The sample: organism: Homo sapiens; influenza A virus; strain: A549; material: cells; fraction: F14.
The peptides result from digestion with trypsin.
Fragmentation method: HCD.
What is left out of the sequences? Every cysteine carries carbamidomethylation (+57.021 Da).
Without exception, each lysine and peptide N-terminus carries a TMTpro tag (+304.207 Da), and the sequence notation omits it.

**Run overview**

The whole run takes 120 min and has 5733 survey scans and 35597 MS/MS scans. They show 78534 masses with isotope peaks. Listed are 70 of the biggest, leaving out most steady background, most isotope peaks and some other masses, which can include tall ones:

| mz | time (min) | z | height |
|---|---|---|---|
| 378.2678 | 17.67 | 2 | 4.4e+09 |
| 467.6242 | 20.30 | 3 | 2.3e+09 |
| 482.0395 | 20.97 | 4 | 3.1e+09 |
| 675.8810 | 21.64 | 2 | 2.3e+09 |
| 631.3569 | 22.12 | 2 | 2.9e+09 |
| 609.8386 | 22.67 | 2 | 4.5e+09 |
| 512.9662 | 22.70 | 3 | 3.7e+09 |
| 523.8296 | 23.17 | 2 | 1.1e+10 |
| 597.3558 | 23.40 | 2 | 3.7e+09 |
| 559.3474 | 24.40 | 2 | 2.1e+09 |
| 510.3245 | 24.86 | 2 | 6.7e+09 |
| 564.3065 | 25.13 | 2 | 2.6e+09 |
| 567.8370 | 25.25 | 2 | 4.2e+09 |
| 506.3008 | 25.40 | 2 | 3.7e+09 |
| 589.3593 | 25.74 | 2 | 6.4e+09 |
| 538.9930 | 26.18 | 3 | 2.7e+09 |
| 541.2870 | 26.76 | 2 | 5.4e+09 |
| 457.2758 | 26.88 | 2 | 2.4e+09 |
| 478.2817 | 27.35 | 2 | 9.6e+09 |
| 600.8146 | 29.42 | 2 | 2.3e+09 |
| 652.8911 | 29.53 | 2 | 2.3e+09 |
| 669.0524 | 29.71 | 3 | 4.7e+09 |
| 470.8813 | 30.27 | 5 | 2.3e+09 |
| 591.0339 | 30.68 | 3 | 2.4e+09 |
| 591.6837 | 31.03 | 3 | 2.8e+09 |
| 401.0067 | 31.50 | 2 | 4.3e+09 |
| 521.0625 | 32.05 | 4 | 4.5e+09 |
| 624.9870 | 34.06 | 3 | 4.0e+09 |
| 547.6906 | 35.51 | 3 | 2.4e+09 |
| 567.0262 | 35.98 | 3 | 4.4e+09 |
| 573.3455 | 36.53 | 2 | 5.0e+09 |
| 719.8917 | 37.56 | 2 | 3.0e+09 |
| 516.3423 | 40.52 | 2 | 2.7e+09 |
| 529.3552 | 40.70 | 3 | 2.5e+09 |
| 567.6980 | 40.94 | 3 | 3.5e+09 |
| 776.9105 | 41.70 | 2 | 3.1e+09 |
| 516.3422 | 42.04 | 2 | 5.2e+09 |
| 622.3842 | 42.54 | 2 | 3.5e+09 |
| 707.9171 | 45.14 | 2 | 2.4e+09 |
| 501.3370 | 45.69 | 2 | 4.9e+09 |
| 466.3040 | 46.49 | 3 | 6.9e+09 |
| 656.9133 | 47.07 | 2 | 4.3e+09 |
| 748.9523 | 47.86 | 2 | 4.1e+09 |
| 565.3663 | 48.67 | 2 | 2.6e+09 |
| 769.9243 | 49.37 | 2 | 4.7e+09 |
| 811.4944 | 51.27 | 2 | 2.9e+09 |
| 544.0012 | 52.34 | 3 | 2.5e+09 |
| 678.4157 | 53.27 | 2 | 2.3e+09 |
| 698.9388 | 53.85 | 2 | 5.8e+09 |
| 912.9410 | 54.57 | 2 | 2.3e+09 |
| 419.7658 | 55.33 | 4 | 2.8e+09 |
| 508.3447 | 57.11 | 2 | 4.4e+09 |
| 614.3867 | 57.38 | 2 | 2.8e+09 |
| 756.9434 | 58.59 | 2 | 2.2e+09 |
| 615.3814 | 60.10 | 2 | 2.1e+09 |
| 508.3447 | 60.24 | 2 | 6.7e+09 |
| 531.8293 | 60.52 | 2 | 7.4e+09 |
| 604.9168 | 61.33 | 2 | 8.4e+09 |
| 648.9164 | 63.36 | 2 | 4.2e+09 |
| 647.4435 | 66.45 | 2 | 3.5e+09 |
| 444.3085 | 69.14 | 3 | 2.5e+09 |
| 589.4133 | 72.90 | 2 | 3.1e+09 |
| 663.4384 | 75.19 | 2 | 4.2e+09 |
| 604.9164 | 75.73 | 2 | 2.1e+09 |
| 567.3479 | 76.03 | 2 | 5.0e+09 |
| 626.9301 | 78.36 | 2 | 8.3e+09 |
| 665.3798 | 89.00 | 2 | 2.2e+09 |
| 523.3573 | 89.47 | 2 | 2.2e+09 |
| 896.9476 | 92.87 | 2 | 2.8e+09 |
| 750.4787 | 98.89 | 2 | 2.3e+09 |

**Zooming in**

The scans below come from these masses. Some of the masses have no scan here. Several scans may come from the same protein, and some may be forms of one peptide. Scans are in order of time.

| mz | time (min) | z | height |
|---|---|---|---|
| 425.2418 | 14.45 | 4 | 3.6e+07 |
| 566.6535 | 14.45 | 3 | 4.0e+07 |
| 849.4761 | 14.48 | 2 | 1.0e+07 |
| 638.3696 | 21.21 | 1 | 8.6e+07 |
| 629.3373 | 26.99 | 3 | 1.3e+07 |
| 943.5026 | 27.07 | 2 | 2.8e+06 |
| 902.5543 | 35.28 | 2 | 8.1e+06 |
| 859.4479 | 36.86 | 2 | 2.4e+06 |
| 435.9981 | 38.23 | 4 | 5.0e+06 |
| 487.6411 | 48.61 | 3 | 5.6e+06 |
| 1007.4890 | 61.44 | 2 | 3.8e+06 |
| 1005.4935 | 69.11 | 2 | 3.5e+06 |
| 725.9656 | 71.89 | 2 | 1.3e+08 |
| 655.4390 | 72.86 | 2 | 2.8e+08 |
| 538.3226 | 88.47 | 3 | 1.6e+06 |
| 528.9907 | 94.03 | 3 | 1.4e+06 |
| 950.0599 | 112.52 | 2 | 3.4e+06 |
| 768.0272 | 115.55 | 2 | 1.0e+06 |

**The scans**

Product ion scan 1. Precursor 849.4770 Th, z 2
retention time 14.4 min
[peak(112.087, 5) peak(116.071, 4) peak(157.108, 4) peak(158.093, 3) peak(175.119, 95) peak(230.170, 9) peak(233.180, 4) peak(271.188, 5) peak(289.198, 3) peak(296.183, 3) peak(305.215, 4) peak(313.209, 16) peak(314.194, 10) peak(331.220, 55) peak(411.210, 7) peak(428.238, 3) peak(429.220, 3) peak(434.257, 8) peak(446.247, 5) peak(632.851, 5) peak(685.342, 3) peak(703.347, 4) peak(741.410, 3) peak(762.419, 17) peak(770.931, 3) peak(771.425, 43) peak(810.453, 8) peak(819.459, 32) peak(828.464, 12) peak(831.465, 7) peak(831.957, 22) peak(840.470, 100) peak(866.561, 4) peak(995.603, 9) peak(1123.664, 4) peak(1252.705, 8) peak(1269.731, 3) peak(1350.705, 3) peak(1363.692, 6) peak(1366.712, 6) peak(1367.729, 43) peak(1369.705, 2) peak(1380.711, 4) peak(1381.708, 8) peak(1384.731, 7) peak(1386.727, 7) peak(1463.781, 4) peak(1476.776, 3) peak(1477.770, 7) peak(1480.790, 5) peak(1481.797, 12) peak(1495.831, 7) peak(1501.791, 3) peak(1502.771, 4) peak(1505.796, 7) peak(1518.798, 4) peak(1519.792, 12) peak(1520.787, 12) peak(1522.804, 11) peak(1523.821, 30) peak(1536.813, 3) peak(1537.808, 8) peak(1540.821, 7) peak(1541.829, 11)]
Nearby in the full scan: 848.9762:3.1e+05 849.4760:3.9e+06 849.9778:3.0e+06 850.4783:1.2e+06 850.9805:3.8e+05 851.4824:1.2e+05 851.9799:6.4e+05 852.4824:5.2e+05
Peak annotations: 175.119 y1+ +R, 331.220 y2+ +R, 446.247 y3+ +D, 703.347 y5+ +QE, 632.851 y7++ +KE, 434.257 b1+ +E, 866.561 b2+ +K, 995.603 b3+ +E, 1123.664 b4+ +Q, 1252.705 b5+ +E, 1367.729 b6+ +D, 1523.821 b7+ +R, 762.419 b7++, 157.108 y1-H2O+, 158.093 y1-NH3+, 313.209 y2-H2O+, 314.194 y2-NH3+, 428.238 y3-H2O+, 429.220 y3-NH3+, 685.342 y5-H2O+, 1350.705 b6-NH3+, 1495.831 a7+, 840.470 precursor-H2O++, 819.459 internal KEQE, 112.087 imm R-NH3, 305.215 intact tag
Putative peptide: EKEQEDRR 0.99
Protein: Src substrate cortactin (CTTN, Q14247)

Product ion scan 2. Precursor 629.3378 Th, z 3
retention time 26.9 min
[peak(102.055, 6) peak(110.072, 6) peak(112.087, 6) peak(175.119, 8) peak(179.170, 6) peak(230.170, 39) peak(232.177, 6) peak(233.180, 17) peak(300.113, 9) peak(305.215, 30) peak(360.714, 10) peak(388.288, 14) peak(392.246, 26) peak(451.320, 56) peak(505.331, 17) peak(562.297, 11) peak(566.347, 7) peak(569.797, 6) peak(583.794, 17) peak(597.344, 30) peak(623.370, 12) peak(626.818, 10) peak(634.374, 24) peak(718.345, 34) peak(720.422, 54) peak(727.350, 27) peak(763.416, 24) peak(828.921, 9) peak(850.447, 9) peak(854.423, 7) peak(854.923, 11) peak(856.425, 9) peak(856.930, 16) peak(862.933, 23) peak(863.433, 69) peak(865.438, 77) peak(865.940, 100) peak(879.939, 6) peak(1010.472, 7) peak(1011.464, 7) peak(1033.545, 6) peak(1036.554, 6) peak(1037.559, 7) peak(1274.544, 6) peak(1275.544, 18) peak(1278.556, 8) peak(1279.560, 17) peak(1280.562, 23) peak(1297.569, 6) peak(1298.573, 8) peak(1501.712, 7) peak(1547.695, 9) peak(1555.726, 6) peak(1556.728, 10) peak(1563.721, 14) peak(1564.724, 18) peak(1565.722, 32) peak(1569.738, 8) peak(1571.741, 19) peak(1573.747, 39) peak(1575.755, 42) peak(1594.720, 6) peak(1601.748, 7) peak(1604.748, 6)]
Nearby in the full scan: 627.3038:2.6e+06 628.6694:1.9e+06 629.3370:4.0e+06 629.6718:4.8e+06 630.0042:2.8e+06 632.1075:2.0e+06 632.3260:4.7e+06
Peak annotations: 451.320 y1+ +K, 566.347 y2+ +D, 623.370 y3+ +G, 720.422 y4+ +P, 360.714 y4++, 1036.554 y6+ +CR, 562.297 y7++ +S, 626.818 y8++ +E, 392.246 b1+ +S, 505.331 b2+ +I, 634.374 b3+ +E, 763.416 b4+ +E, 850.447 b5+ +S, 1010.472 b6+ +C, 583.794 b7++ +R, 718.345 b10++ +PGD, 102.055 imm E, 112.087 imm R-NH3, 305.215 intact tag, 1037.559 y6+ isotope
Putative peptide: SIEESCRPGDK 0.99
Protein: Succinate dehydrogenase [ubiquinone] flavoprotein subunit, mitochondrial (SDHA, P31040)

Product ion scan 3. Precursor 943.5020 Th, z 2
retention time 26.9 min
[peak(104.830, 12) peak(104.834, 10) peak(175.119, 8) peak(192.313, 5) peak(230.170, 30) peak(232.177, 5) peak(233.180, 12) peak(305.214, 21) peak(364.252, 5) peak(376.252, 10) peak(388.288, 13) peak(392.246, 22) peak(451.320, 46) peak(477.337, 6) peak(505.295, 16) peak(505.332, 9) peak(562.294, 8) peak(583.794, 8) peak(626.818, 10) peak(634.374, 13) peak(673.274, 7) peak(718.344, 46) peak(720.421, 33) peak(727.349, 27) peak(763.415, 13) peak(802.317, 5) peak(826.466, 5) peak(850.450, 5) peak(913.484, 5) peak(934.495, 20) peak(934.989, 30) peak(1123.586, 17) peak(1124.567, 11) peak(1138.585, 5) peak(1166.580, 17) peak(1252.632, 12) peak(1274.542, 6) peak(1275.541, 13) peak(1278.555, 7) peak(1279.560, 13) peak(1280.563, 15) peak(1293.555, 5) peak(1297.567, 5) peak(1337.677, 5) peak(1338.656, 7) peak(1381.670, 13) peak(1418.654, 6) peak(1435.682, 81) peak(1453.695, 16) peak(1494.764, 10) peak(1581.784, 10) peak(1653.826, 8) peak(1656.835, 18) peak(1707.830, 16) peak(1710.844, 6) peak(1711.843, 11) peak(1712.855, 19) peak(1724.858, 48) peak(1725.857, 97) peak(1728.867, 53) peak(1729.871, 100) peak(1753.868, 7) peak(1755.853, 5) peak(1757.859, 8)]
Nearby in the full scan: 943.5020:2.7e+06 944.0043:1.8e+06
The same neutral mass as scan 2, at another charge and at about the same time. Shared peaks include that scan's b4+, b5+, b7++, b10++, y1+, y4+, y7++ and y8++.
Peak annotations: 451.320 y1+ +K, 720.421 y4+ +PGD, 1123.586 y7+ +SCR, 562.294 y7++, 1252.632 y8+ +E, 626.818 y8++, 1381.670 y9+ +E, 1494.764 y10+ +I, 392.246 b1+ +S, 505.332 b2+ +I, 634.374 b3+ +E, 763.415 b4+ +E, 850.450 b5+ +S, 1166.580 b7+ +CR, 583.794 b7++, 1435.682 b10+ +PGD, 718.344 b10++, 1418.654 b10-NH3+, 364.252 a1+, 477.337 a2+, 1138.585 a7+, 934.495 precursor-H2O++, 934.989 precursor-NH3++, 305.214 intact tag
Putative peptide: SIEESCRPGDK 0.99
Protein: Succinate dehydrogenase [ubiquinone] flavoprotein subunit, mitochondrial (SDHA, P31040)

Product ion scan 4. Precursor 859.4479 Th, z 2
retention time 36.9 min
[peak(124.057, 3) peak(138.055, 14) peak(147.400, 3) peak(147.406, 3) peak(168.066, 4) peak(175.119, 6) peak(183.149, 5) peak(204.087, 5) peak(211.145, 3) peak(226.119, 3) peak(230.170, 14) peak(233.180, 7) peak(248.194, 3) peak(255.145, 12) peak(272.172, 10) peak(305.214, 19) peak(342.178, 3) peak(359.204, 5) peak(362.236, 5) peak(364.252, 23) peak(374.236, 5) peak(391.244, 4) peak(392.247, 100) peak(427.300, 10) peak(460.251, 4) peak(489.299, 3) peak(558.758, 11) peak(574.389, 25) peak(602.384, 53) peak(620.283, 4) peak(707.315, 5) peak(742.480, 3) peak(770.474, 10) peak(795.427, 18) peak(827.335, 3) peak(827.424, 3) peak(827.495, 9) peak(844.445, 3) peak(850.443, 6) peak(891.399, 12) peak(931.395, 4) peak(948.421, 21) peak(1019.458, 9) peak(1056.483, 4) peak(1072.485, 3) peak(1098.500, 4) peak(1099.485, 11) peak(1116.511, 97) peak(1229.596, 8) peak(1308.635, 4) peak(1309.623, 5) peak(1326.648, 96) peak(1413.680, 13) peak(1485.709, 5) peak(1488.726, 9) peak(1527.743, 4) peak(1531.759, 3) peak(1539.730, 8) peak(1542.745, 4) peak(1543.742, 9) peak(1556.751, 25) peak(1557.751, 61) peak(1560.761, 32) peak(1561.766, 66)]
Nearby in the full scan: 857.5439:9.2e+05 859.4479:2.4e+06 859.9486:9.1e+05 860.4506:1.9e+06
Peak annotations: 175.119 y1+ +R, 272.172 y2+ +P, 359.204 y3+ +S, 460.251 y4+ +T, 620.283 y5+ +C, 707.315 y6+ +S, 891.399 y8+ +PS, 948.421 y9+ +G, 1019.458 y10+ +A, 1116.511 y11+ +P, 558.758 y11++, 1229.596 y12+ +L, 1326.648 y13+ +P, 392.247 b1+ +S, 489.299 b2+ +P, 602.384 b3+ +L, 770.474 b5+ +PA, 827.495 b6+ +G, 255.145 y2-NH3+, 342.178 y3-NH3+, 931.395 y9-NH3+, 1098.500 y11-H2O+, 1099.485 y11-NH3+, 1308.635 y13-H2O+, 1309.623 y13-NH3+, 364.252 a1+, 574.389 a3+, 742.480 a5+, 850.443 precursor-H2O++, 183.149 internal PL-CO, 211.145 internal PL, 226.119 internal PAG, 305.214 intact tag
Putative peptide: SPLPAGPSSCTSPR 0.99
Protein: Isoform 2 of Synaptopodin (SYNPO, Q8N3V7-2)

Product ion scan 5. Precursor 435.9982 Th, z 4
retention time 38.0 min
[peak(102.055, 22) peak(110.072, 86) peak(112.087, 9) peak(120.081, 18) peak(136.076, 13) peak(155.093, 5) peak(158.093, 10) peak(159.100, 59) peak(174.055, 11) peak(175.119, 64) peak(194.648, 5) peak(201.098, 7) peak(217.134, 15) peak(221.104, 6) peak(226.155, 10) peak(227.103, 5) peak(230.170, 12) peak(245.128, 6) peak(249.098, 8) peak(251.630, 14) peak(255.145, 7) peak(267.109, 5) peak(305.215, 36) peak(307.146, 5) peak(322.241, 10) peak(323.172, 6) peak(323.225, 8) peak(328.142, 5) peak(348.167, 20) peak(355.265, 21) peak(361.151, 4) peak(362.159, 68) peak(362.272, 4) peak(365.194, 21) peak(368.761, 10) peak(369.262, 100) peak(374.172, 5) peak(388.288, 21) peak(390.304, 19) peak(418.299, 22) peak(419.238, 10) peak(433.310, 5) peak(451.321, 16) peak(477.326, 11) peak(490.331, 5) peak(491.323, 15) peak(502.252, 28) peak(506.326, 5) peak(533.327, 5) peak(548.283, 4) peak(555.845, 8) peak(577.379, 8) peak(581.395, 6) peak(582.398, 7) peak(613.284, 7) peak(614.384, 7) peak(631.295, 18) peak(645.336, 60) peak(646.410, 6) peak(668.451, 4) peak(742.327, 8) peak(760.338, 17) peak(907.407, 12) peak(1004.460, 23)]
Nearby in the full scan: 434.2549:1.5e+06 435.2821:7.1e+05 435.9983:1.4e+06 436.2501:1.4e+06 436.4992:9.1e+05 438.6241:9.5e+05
Peak annotations: 175.119 y1+ +R, 365.194 y2+ +W(kyn), 502.252 y3+ +H, 251.630 y3++, 631.295 y4+ +E, 760.338 y5+ +E, 907.407 y6+ +F, 1004.460 y7+ +P, 369.262 b1++ +K, 491.323 b3++ +PF, 555.845 b4++ +E, 158.093 y1-NH3+, 348.167 y2-NH3+, 613.284 y4-H2O+, 307.146 y4-H2O++, 742.327 y5-H2O+, 217.134 internal PF-CO, 245.128 internal PF, 249.098 internal EH-H2O, 267.109 internal EH, 328.142 internal HW(kyn), 374.172 internal PFE, 102.055 imm E, 110.072 imm H, 112.087 imm R-NH3, 120.081 imm F, 305.215 intact tag
Putative peptide: KPFEEHW(kyn)R 0.90
Protein: Succinate dehydrogenase [ubiquinone] flavoprotein subunit, mitochondrial (SDHA, P31040)

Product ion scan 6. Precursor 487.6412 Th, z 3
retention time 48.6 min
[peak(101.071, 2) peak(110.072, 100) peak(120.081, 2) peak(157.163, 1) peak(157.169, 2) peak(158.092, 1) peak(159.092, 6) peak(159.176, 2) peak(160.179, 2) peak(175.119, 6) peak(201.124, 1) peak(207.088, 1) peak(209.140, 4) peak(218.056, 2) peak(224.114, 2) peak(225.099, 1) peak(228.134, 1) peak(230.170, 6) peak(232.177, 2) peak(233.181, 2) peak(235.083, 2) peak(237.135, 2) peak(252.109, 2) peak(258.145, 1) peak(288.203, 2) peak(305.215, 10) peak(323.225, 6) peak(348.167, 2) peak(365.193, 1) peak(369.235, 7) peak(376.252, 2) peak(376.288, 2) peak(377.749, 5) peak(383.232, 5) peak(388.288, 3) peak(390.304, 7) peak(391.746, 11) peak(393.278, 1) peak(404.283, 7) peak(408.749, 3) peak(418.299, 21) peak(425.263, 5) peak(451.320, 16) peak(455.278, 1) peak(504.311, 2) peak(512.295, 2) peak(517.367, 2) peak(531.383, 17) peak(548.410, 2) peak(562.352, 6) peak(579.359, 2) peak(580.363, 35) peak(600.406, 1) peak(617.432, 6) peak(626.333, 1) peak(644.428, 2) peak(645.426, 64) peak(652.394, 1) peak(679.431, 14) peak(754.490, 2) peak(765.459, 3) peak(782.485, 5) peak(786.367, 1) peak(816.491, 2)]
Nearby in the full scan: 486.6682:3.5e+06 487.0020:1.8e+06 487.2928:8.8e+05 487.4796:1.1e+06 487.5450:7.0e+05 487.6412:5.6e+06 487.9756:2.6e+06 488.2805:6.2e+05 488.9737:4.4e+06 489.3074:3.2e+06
Peak annotations: 451.320 y1+ +K, 580.363 y2+ +E, 679.431 y3+ +V, 816.491 y4+ +H, 408.749 y4++, 418.299 b1+ +I, 531.383 b2+ +L, 645.426 b3+ +N, 782.485 b4+ +H, 391.746 b4++, 562.352 y2-H2O+, 765.459 b4-NH3+, 383.232 b4-NH3++, 390.304 a1+, 617.432 a3+, 754.490 a4+, 209.140 internal HV-CO, 224.114 internal NH-CO, 228.134 internal LN, 237.135 internal HV, 252.109 internal NH, 365.193 internal LNH, 110.072 imm H, 305.215 intact tag
Putative peptide: ILNHVEK 0.99
Protein: Rap guanine nucleotide exchange factor 6 (RAPGEF6, Q8TEU7)

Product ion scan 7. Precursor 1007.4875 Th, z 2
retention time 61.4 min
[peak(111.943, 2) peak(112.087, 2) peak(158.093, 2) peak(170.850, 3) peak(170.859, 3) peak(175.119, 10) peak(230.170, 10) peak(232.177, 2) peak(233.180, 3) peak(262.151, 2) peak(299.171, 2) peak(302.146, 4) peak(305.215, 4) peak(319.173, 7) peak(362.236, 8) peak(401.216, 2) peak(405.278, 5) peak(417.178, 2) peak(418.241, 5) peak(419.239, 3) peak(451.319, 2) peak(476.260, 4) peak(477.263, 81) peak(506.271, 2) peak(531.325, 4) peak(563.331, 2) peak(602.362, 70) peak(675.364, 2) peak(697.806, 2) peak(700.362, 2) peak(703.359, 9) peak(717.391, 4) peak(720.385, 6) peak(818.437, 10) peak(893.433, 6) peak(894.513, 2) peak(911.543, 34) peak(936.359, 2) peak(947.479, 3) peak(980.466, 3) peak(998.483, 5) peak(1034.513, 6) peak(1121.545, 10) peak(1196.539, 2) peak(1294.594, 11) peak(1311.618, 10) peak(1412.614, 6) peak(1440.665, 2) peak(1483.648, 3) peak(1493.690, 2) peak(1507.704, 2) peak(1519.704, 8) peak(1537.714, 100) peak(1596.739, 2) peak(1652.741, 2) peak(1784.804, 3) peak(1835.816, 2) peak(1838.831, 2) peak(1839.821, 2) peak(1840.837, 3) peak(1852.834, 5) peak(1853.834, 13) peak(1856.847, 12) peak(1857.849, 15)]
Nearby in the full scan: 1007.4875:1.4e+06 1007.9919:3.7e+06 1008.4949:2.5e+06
Peak annotations: 175.119 y1+ +R, 262.151 y2+ +S, 319.173 y3+ +G, 418.241 y4+ +V, 531.325 y5+ +L, 602.362 y6+ +A, 717.391 y7+ +D, 818.437 y8+ +T, 947.479 y9+ +E, 1034.513 y10+ +S, 1121.545 y11+ +S, 1311.618 y12+ +W(kyn), 1440.665 y13+ +E, 1537.714 y14+ +P, 1652.741 y15+ +D, 362.236 b1+ +G, 477.263 b2+ +D, 703.359 b4+ +PE, 893.433 b5+ +W(kyn), 980.466 b6+ +S, 1196.539 b8+ +SE, 1412.614 b10+ +TD, 1483.648 b11+ +A, 1596.739 b12+ +L, 158.093 y1-NH3+, 302.146 y3-NH3+, 401.216 y4-NH3+, 700.362 y7-NH3+, 1294.594 y12-NH3+, 1519.704 y14-H2O+, 675.364 a4+, 998.483 precursor-H2O++, 417.178 internal PEW(kyn), 112.087 imm R-NH3, 305.215 intact tag
Putative peptide: GDPEW(kyn)SSETDALVGSR 0.90
Protein: Transmembrane protein 179B (TMEM179B, Q7Z7N9)

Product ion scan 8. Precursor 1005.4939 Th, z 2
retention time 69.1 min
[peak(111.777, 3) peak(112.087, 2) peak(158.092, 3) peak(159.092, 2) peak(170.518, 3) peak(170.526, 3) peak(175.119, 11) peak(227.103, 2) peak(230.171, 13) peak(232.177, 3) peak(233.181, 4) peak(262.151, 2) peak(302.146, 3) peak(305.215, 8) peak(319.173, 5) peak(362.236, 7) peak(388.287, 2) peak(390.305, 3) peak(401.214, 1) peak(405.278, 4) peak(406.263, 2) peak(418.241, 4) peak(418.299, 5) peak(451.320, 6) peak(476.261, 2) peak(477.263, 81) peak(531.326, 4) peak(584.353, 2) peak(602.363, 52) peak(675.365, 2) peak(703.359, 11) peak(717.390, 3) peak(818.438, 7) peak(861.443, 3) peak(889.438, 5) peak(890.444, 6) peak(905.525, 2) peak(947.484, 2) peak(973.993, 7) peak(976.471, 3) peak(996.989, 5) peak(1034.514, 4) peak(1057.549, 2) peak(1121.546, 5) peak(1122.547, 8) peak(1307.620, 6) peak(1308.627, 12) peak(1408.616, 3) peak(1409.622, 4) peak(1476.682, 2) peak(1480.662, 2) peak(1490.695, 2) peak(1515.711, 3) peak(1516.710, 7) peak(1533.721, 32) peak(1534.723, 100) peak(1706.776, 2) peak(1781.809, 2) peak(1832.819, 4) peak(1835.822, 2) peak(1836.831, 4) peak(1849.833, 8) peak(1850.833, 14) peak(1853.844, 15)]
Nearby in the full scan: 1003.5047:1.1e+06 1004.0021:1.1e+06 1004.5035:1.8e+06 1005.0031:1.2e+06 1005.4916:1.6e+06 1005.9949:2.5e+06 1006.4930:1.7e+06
Relative to scan 7, this peptide measures about 3.99 Da lighter. Shared peaks include scan 7's y4+, y5+, y6+, y7+, y8+, y9+, y10+ and y11+. Shifted by that mass: that scan's b5+ to 889.438, b6+ to 976.471, b10+ to 1408.616, y12+ to 1307.620, y14+ to 1533.721.
Peak annotations: 175.119 y1+ +R, 262.151 y2+ +S, 319.173 y3+ +G, 418.241 y4+ +V, 531.326 y5+ +L, 602.363 y6+ +A, 717.390 y7+ +D, 818.438 y8+ +T, 947.484 y9+ +E, 1034.514 y10+ +S, 1121.546 y11+ +S, 1307.620 y12+ +W, 1533.721 y14+ +PE, 362.236 b1+ +G, 477.263 b2+ +D, 703.359 b4+ +PE, 889.438 b5+ +W, 976.471 b6+ +S, 1408.616 b10+, 158.092 y1-NH3+, 302.146 y3-NH3+, 401.214 y4-NH3+, 584.353 y6-H2O+, 1515.711 y14-H2O+, 675.365 a4+, 861.443 a5+, 227.103 internal PE, 112.087 imm R-NH3, 159.092 imm W, 305.215 intact tag, 890.444 b5+ isotope, 1409.622 b10+ isotope
Putative peptide: GDPEWSSETDALVGSR 0.99
Protein: Transmembrane protein 179B (TMEM179B, Q7Z7N9)

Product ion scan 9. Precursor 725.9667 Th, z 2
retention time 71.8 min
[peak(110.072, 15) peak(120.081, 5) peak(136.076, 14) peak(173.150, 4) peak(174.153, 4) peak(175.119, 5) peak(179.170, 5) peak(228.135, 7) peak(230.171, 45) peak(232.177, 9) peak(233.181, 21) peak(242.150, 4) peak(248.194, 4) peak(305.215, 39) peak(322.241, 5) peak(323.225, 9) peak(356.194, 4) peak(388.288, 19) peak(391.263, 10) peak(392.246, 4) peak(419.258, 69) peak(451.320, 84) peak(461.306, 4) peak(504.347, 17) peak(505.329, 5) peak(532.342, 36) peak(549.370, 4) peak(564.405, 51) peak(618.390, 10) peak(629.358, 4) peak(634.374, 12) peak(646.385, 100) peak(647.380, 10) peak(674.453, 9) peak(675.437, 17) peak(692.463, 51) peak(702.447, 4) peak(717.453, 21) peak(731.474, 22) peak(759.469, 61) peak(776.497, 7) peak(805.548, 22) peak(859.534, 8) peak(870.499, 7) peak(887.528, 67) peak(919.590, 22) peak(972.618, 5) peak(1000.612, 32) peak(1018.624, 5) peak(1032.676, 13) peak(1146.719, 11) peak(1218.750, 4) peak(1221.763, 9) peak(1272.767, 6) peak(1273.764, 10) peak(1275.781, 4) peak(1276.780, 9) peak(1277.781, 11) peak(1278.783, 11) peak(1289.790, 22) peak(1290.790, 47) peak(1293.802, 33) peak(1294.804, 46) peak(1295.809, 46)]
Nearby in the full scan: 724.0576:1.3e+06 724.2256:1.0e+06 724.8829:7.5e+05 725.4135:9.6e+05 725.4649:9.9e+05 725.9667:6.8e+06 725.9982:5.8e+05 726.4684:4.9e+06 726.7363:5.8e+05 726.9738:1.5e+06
Peak annotations: 451.320 y1+ +K, 564.405 y2+ +L, 692.463 y3+ +Q, 805.548 y4+ +I, 919.590 y5+ +N, 1032.676 y6+ +L, 419.258 b1+ +N, 532.342 b2+ +L, 646.385 b3+ +N, 759.469 b4+ +I, 887.528 b5+ +Q, 1000.612 b6+ +L, 674.453 y3-H2O+, 675.437 y3-NH3+, 629.358 b3-NH3+, 870.499 b5-NH3+, 391.263 a1+, 504.347 a2+, 618.390 a3+, 731.474 a4+, 859.534 a5+, 972.618 a6+, 717.453 precursor-NH3++, 228.135 internal LN, 242.150 internal IQ, 356.194 internal NIQ, 305.215 intact tag
Putative peptide: NLNIQLK 0.99
Protein: GPI-anchor transamidase component PIGT (PIGT, Q969N2)

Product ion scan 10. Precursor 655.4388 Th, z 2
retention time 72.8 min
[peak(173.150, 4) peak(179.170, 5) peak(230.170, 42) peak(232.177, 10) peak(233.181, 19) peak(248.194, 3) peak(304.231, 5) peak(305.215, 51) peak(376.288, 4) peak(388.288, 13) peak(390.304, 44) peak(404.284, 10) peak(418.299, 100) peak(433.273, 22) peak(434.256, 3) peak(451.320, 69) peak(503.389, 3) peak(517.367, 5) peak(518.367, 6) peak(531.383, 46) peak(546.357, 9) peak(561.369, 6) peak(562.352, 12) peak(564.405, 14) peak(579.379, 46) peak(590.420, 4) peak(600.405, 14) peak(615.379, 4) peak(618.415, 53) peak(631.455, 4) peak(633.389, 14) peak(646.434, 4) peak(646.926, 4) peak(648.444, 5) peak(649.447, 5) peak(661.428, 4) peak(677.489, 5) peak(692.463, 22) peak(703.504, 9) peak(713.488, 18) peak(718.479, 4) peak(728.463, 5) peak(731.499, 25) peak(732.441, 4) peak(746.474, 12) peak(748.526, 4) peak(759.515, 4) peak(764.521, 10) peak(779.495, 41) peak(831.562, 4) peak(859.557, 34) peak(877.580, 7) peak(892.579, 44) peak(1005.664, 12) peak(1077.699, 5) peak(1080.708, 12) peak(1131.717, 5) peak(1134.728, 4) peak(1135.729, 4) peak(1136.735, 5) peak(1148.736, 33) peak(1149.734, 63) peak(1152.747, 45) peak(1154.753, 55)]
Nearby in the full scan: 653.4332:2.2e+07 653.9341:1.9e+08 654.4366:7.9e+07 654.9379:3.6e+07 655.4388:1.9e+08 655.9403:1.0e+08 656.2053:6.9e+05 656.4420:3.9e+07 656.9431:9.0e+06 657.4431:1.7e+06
Peak annotations: 451.320 y1+ +K, 564.405 y2+ +I, 677.489 y3+ +L, 748.526 y4+ +A, 892.579 y6+ +SG, 418.299 b1+ +L, 562.352 b3+ +SG, 633.389 b4+ +A, 746.474 b5+ +L, 859.557 b6+ +I, 731.499 y4-NH3+, 615.379 b4-H2O+, 728.463 b5-H2O+, 390.304 a1+, 718.479 a5+, 831.562 a6+, 646.434 precursor-H2O++, 646.926 precursor-NH3++, 305.215 intact tag
Putative peptide: LSGALIK 0.90
Protein: Alpha-N-acetylgalactosaminide alpha-2,6-sialyltransferase 1 (ST6GALNAC1, Q9NSC7)

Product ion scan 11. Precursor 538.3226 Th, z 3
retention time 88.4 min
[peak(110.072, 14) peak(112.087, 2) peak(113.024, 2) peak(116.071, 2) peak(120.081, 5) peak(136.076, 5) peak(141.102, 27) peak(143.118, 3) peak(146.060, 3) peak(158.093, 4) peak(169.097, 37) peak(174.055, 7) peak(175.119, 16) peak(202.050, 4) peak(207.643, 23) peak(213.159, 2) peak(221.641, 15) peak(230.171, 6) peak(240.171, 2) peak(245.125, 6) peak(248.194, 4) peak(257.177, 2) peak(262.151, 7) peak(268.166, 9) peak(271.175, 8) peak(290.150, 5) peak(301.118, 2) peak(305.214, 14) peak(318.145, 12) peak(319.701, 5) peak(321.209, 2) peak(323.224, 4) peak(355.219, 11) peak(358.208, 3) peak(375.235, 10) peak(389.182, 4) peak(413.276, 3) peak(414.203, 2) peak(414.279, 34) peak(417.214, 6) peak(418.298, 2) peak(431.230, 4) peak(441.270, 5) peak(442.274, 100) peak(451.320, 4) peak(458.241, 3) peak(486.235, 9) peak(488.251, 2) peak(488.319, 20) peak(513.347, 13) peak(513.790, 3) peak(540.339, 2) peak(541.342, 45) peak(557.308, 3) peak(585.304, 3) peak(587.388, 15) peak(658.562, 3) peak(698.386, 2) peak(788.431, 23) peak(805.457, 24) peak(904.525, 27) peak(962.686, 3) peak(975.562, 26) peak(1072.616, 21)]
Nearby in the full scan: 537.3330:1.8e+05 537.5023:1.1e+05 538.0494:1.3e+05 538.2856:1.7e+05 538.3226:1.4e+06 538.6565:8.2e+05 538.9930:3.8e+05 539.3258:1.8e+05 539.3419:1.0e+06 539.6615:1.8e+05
Peak annotations: 175.119 y1+ +R, 262.151 y2+ +S, 375.235 y3+ +L, 488.319 y4+ +L, 587.388 y5+ +V, 805.457 y6+ +W(diox), 904.525 y7+ +V, 975.562 y8+ +A, 1072.616 y9+ +P, 442.274 b1+ +H, 221.641 b1++, 541.342 b2+ +V, 271.175 b2++, 319.701 b3++ +P, 355.219 b4++ +A, 513.790 b6++ +VW(diox), 158.093 y1-NH3+, 245.125 y2-NH3+, 358.208 y3-NH3+, 788.431 y6-NH3+, 414.279 a1+, 513.347 a2+, 141.102 internal PA-CO, 169.097 internal PA, 213.159 internal VL, 268.166 internal VPA, 290.150 internal VW(diox)-CO, 318.145 internal VW(diox), 389.182 internal AVW(diox), 413.276 internal VLLS, 417.214 internal VW(diox)V, 431.230 internal W(diox)VL, 486.235 internal PAVW(diox), 488.251 internal AVW(diox)V, 585.304 internal PAVW(diox)V, 698.386 internal PAVW(diox)VL, 110.072 imm H, 112.087 imm R-NH3, 305.214 intact tag
Putative peptide: HVPAVW(diox)VLLSR 0.90
Protein: Ribonuclease P protein subunit p25-like protein (RPP25L, Q8N5L8)

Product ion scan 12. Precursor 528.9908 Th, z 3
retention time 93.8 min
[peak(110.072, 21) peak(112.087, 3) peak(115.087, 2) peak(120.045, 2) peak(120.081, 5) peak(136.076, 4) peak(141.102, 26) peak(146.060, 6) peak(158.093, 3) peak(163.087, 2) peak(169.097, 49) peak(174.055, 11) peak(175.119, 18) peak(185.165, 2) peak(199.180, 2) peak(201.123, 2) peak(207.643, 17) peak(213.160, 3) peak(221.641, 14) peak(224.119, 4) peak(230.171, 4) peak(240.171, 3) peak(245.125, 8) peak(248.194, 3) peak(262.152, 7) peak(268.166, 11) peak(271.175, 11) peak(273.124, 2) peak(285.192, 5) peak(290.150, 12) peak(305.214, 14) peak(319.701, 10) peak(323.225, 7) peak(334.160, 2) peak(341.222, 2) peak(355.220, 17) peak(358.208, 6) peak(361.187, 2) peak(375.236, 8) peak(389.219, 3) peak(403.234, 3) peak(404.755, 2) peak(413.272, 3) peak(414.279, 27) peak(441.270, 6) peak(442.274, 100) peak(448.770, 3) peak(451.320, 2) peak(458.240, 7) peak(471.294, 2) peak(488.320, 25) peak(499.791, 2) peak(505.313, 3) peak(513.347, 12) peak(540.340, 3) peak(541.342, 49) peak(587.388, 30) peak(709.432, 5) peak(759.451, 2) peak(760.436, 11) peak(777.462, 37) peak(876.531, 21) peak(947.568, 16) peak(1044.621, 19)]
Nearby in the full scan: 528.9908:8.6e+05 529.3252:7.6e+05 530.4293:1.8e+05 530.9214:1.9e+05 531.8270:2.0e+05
Against scan 11, this peptide measures about 28.00 Da lighter. The peaks in common include that scan's b2++, b3++, b4++, y1+, y2+, y3+, y4+ and y5+. Moved by the same mass, divided by the ion's charge: that scan's b6++ to 499.791, y6+ to 777.462, y7+ to 876.531, y8+ to 947.568, y9+ to 1044.621.
Peak annotations: 175.119 y1+ +R, 262.152 y2+ +S, 375.236 y3+ +L, 488.320 y4+ +L, 587.388 y5+ +V, 777.462 y6+ +W(kyn), 876.531 y7+ +V, 947.568 y8+ +A, 1044.621 y9+ +P, 442.274 b1+ +H, 221.641 b1++, 541.342 b2+ +V, 271.175 b2++, 319.701 b3++ +P, 709.432 b4+ +A, 355.220 b4++, 404.755 b5++ +V, 499.791 b6++ +W(kyn), 158.093 y1-NH3+, 245.125 y2-NH3+, 358.208 y3-NH3+, 471.294 y4-NH3+, 285.192 y5-H2O++, 759.451 y6-H2O+, 760.436 y6-NH3+, 414.279 a1+, 513.347 a2+, 141.102 internal PA-CO, 169.097 internal PA, 185.165 internal VL-CO, 201.123 internal LS, 213.160 internal VL, 268.166 internal VPA, 290.150 internal VW(kyn), 361.187 internal AVW(kyn), 389.219 internal VW(kyn)V, 403.234 internal W(kyn)VL, 458.240 internal PAVW(kyn), 110.072 imm H, 112.087 imm R-NH3, 305.214 intact tag
Putative peptide: HVPAVW(kyn)VLLSR 0.90
Protein: Ribonuclease P protein subunit p25-like protein (RPP25L, Q8N5L8)

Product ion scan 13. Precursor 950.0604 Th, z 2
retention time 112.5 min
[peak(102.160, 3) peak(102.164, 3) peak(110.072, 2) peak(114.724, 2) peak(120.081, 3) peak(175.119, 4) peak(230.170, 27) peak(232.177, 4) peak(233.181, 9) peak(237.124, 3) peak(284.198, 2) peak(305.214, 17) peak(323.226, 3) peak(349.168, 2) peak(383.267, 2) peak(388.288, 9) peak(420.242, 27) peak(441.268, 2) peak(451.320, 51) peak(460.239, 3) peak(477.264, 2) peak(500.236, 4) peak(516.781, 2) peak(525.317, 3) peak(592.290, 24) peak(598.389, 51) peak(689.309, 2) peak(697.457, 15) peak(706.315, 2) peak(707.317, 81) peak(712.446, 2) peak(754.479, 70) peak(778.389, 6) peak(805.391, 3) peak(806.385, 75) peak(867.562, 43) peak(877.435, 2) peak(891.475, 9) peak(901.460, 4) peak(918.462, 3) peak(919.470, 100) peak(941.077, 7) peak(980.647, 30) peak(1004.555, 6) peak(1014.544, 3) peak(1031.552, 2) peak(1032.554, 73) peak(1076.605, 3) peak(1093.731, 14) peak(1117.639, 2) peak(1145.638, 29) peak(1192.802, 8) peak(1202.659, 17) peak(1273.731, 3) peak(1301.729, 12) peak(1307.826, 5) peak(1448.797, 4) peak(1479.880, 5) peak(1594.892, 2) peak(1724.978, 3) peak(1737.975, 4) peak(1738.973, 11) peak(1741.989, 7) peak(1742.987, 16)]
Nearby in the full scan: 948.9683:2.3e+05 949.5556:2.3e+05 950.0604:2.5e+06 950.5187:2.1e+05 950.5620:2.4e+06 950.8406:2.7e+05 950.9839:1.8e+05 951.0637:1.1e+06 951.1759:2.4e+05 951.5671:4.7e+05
Peak annotations: 451.320 y1+ +K, 598.389 y2+ +F, 697.457 y3+ +V, 754.479 y4+ +G, 867.562 y5+ +I, 980.647 y6+ +I, 1093.731 y7+ +I, 1192.802 y8+ +V, 1307.826 y9+ +D, 1479.880 y11+ +GD, 420.242 b1+ +D, 477.264 b2+ +G, 592.290 b3+ +D, 707.317 b4+ +D, 806.385 b5+ +V, 919.470 b6+ +I, 1032.554 b7+ +I, 1145.638 b8+ +I, 1202.659 b9+ +G, 1301.729 b10+ +V, 1448.797 b11+ +F, 689.309 b4-H2O+, 901.460 b6-H2O+, 1014.544 b7-H2O+, 778.389 a5+, 891.475 a6+, 1004.555 a7+, 1117.639 a8+, 1273.731 a10+, 284.198 internal IIG, 383.267 internal IIGV, 441.268 internal DVII, 120.081 imm F, 305.214 intact tag
Putative peptide: DGDDVIIIGVFK 0.99
Protein: Protein disulfide-isomerase A4 (PDIA4, P13667)

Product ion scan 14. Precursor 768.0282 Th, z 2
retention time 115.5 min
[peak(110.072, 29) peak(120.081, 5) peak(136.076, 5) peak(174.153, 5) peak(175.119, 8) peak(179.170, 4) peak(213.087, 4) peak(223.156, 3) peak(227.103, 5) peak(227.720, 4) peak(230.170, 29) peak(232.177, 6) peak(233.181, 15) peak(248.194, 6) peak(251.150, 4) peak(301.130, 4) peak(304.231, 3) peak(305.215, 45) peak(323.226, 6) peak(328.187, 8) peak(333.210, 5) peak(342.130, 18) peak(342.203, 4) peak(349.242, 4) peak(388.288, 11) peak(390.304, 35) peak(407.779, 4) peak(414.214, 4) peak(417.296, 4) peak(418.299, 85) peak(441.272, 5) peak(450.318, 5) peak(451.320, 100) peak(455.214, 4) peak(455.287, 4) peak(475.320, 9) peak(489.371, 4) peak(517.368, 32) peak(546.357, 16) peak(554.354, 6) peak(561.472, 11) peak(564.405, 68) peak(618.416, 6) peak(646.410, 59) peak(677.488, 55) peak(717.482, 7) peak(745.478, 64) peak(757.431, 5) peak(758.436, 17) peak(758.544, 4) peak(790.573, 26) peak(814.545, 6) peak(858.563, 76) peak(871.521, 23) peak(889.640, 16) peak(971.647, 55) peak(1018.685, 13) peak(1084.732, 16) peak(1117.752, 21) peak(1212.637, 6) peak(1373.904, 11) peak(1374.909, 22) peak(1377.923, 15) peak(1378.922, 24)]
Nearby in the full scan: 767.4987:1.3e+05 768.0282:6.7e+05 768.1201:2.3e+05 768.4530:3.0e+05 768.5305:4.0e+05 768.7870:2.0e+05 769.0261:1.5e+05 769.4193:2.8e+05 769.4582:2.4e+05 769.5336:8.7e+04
Peak annotations: 451.320 y1+ +K, 564.405 y2+ +I, 677.488 y3+ +L, 790.573 y4+ +L, 889.640 y5+ +V, 1018.685 y6+ +E, 1117.752 y7+ +V, 418.299 b1+ +I, 517.368 b2+ +V, 646.410 b3+ +E, 745.478 b4+ +V, 858.563 b5+ +L, 971.647 b6+ +L, 1084.732 b7+ +I, 390.304 a1+, 489.371 a2+, 618.416 a3+, 717.482 a4+, 328.187 internal VEV, 342.203 internal EVL, 441.272 internal VEVL, 455.287 internal EVLL, 305.215 intact tag
Putative peptide: IVEVLLIK 0.99
Protein: RNA binding motif protein, X-linked-like-1 (RBMXL1, Q96E39)
Looks chimeric with: GLAPDLPEDLYHLIK (3+, m/z 768.12): 475.320 b2+, 546.357 b3+, 758.436 b5+, 814.545 y4+, 871.521 b6+, 1212.637 b9+

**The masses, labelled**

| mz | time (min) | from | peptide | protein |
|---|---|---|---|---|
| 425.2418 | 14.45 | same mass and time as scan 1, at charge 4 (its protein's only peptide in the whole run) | EKEQEDRR | CTTN (rests on one peptide) |
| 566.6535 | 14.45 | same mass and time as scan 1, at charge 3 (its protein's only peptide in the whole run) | EKEQEDRR | CTTN (rests on one peptide) |
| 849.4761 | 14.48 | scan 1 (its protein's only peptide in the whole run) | EKEQEDRR | CTTN (rests on one peptide) |
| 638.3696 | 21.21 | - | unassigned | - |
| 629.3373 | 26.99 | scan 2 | SIEESCRPGDK | SDHA |
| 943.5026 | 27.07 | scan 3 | SIEESCRPGDK | SDHA |
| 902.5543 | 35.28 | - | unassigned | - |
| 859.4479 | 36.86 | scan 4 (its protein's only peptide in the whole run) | SPLPAGPSSCTSPR | SYNPO (rests on one peptide) |
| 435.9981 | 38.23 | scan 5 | KPFEEHW(kyn)R | SDHA |
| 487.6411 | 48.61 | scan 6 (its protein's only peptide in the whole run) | ILNHVEK | RAPGEF6 (rests on one peptide) |
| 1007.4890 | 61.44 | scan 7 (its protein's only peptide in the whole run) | GDPEW(kyn)SSETDALVGSR | TMEM179B (rests on one peptide) |
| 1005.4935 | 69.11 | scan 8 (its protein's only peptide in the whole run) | GDPEWSSETDALVGSR | TMEM179B (rests on one peptide) |
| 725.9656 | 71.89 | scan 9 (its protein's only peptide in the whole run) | NLNIQLK | PIGT (rests on one peptide) |
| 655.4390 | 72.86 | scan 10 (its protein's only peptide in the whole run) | LSGALIK | ST6GALNAC1 (rests on one peptide) |
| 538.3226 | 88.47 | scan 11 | HVPAVW(diox)VLLSR | RPP25L |
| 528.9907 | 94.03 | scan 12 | HVPAVW(kyn)VLLSR | RPP25L |
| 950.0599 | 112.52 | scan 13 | DGDDVIIIGVFK | PDIA4 |
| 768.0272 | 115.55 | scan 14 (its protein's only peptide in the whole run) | IVEVLLIK | RBMXL1 (rests on one peptide) |

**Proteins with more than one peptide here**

- Scans 2, 3 and 5: 2 peptides of Succinate dehydrogenase [ubiquinone] flavoprotein subunit, mitochondrial (SDHA, P31040). These scans cover residues 470-480 and 616-623 of its 664 residues.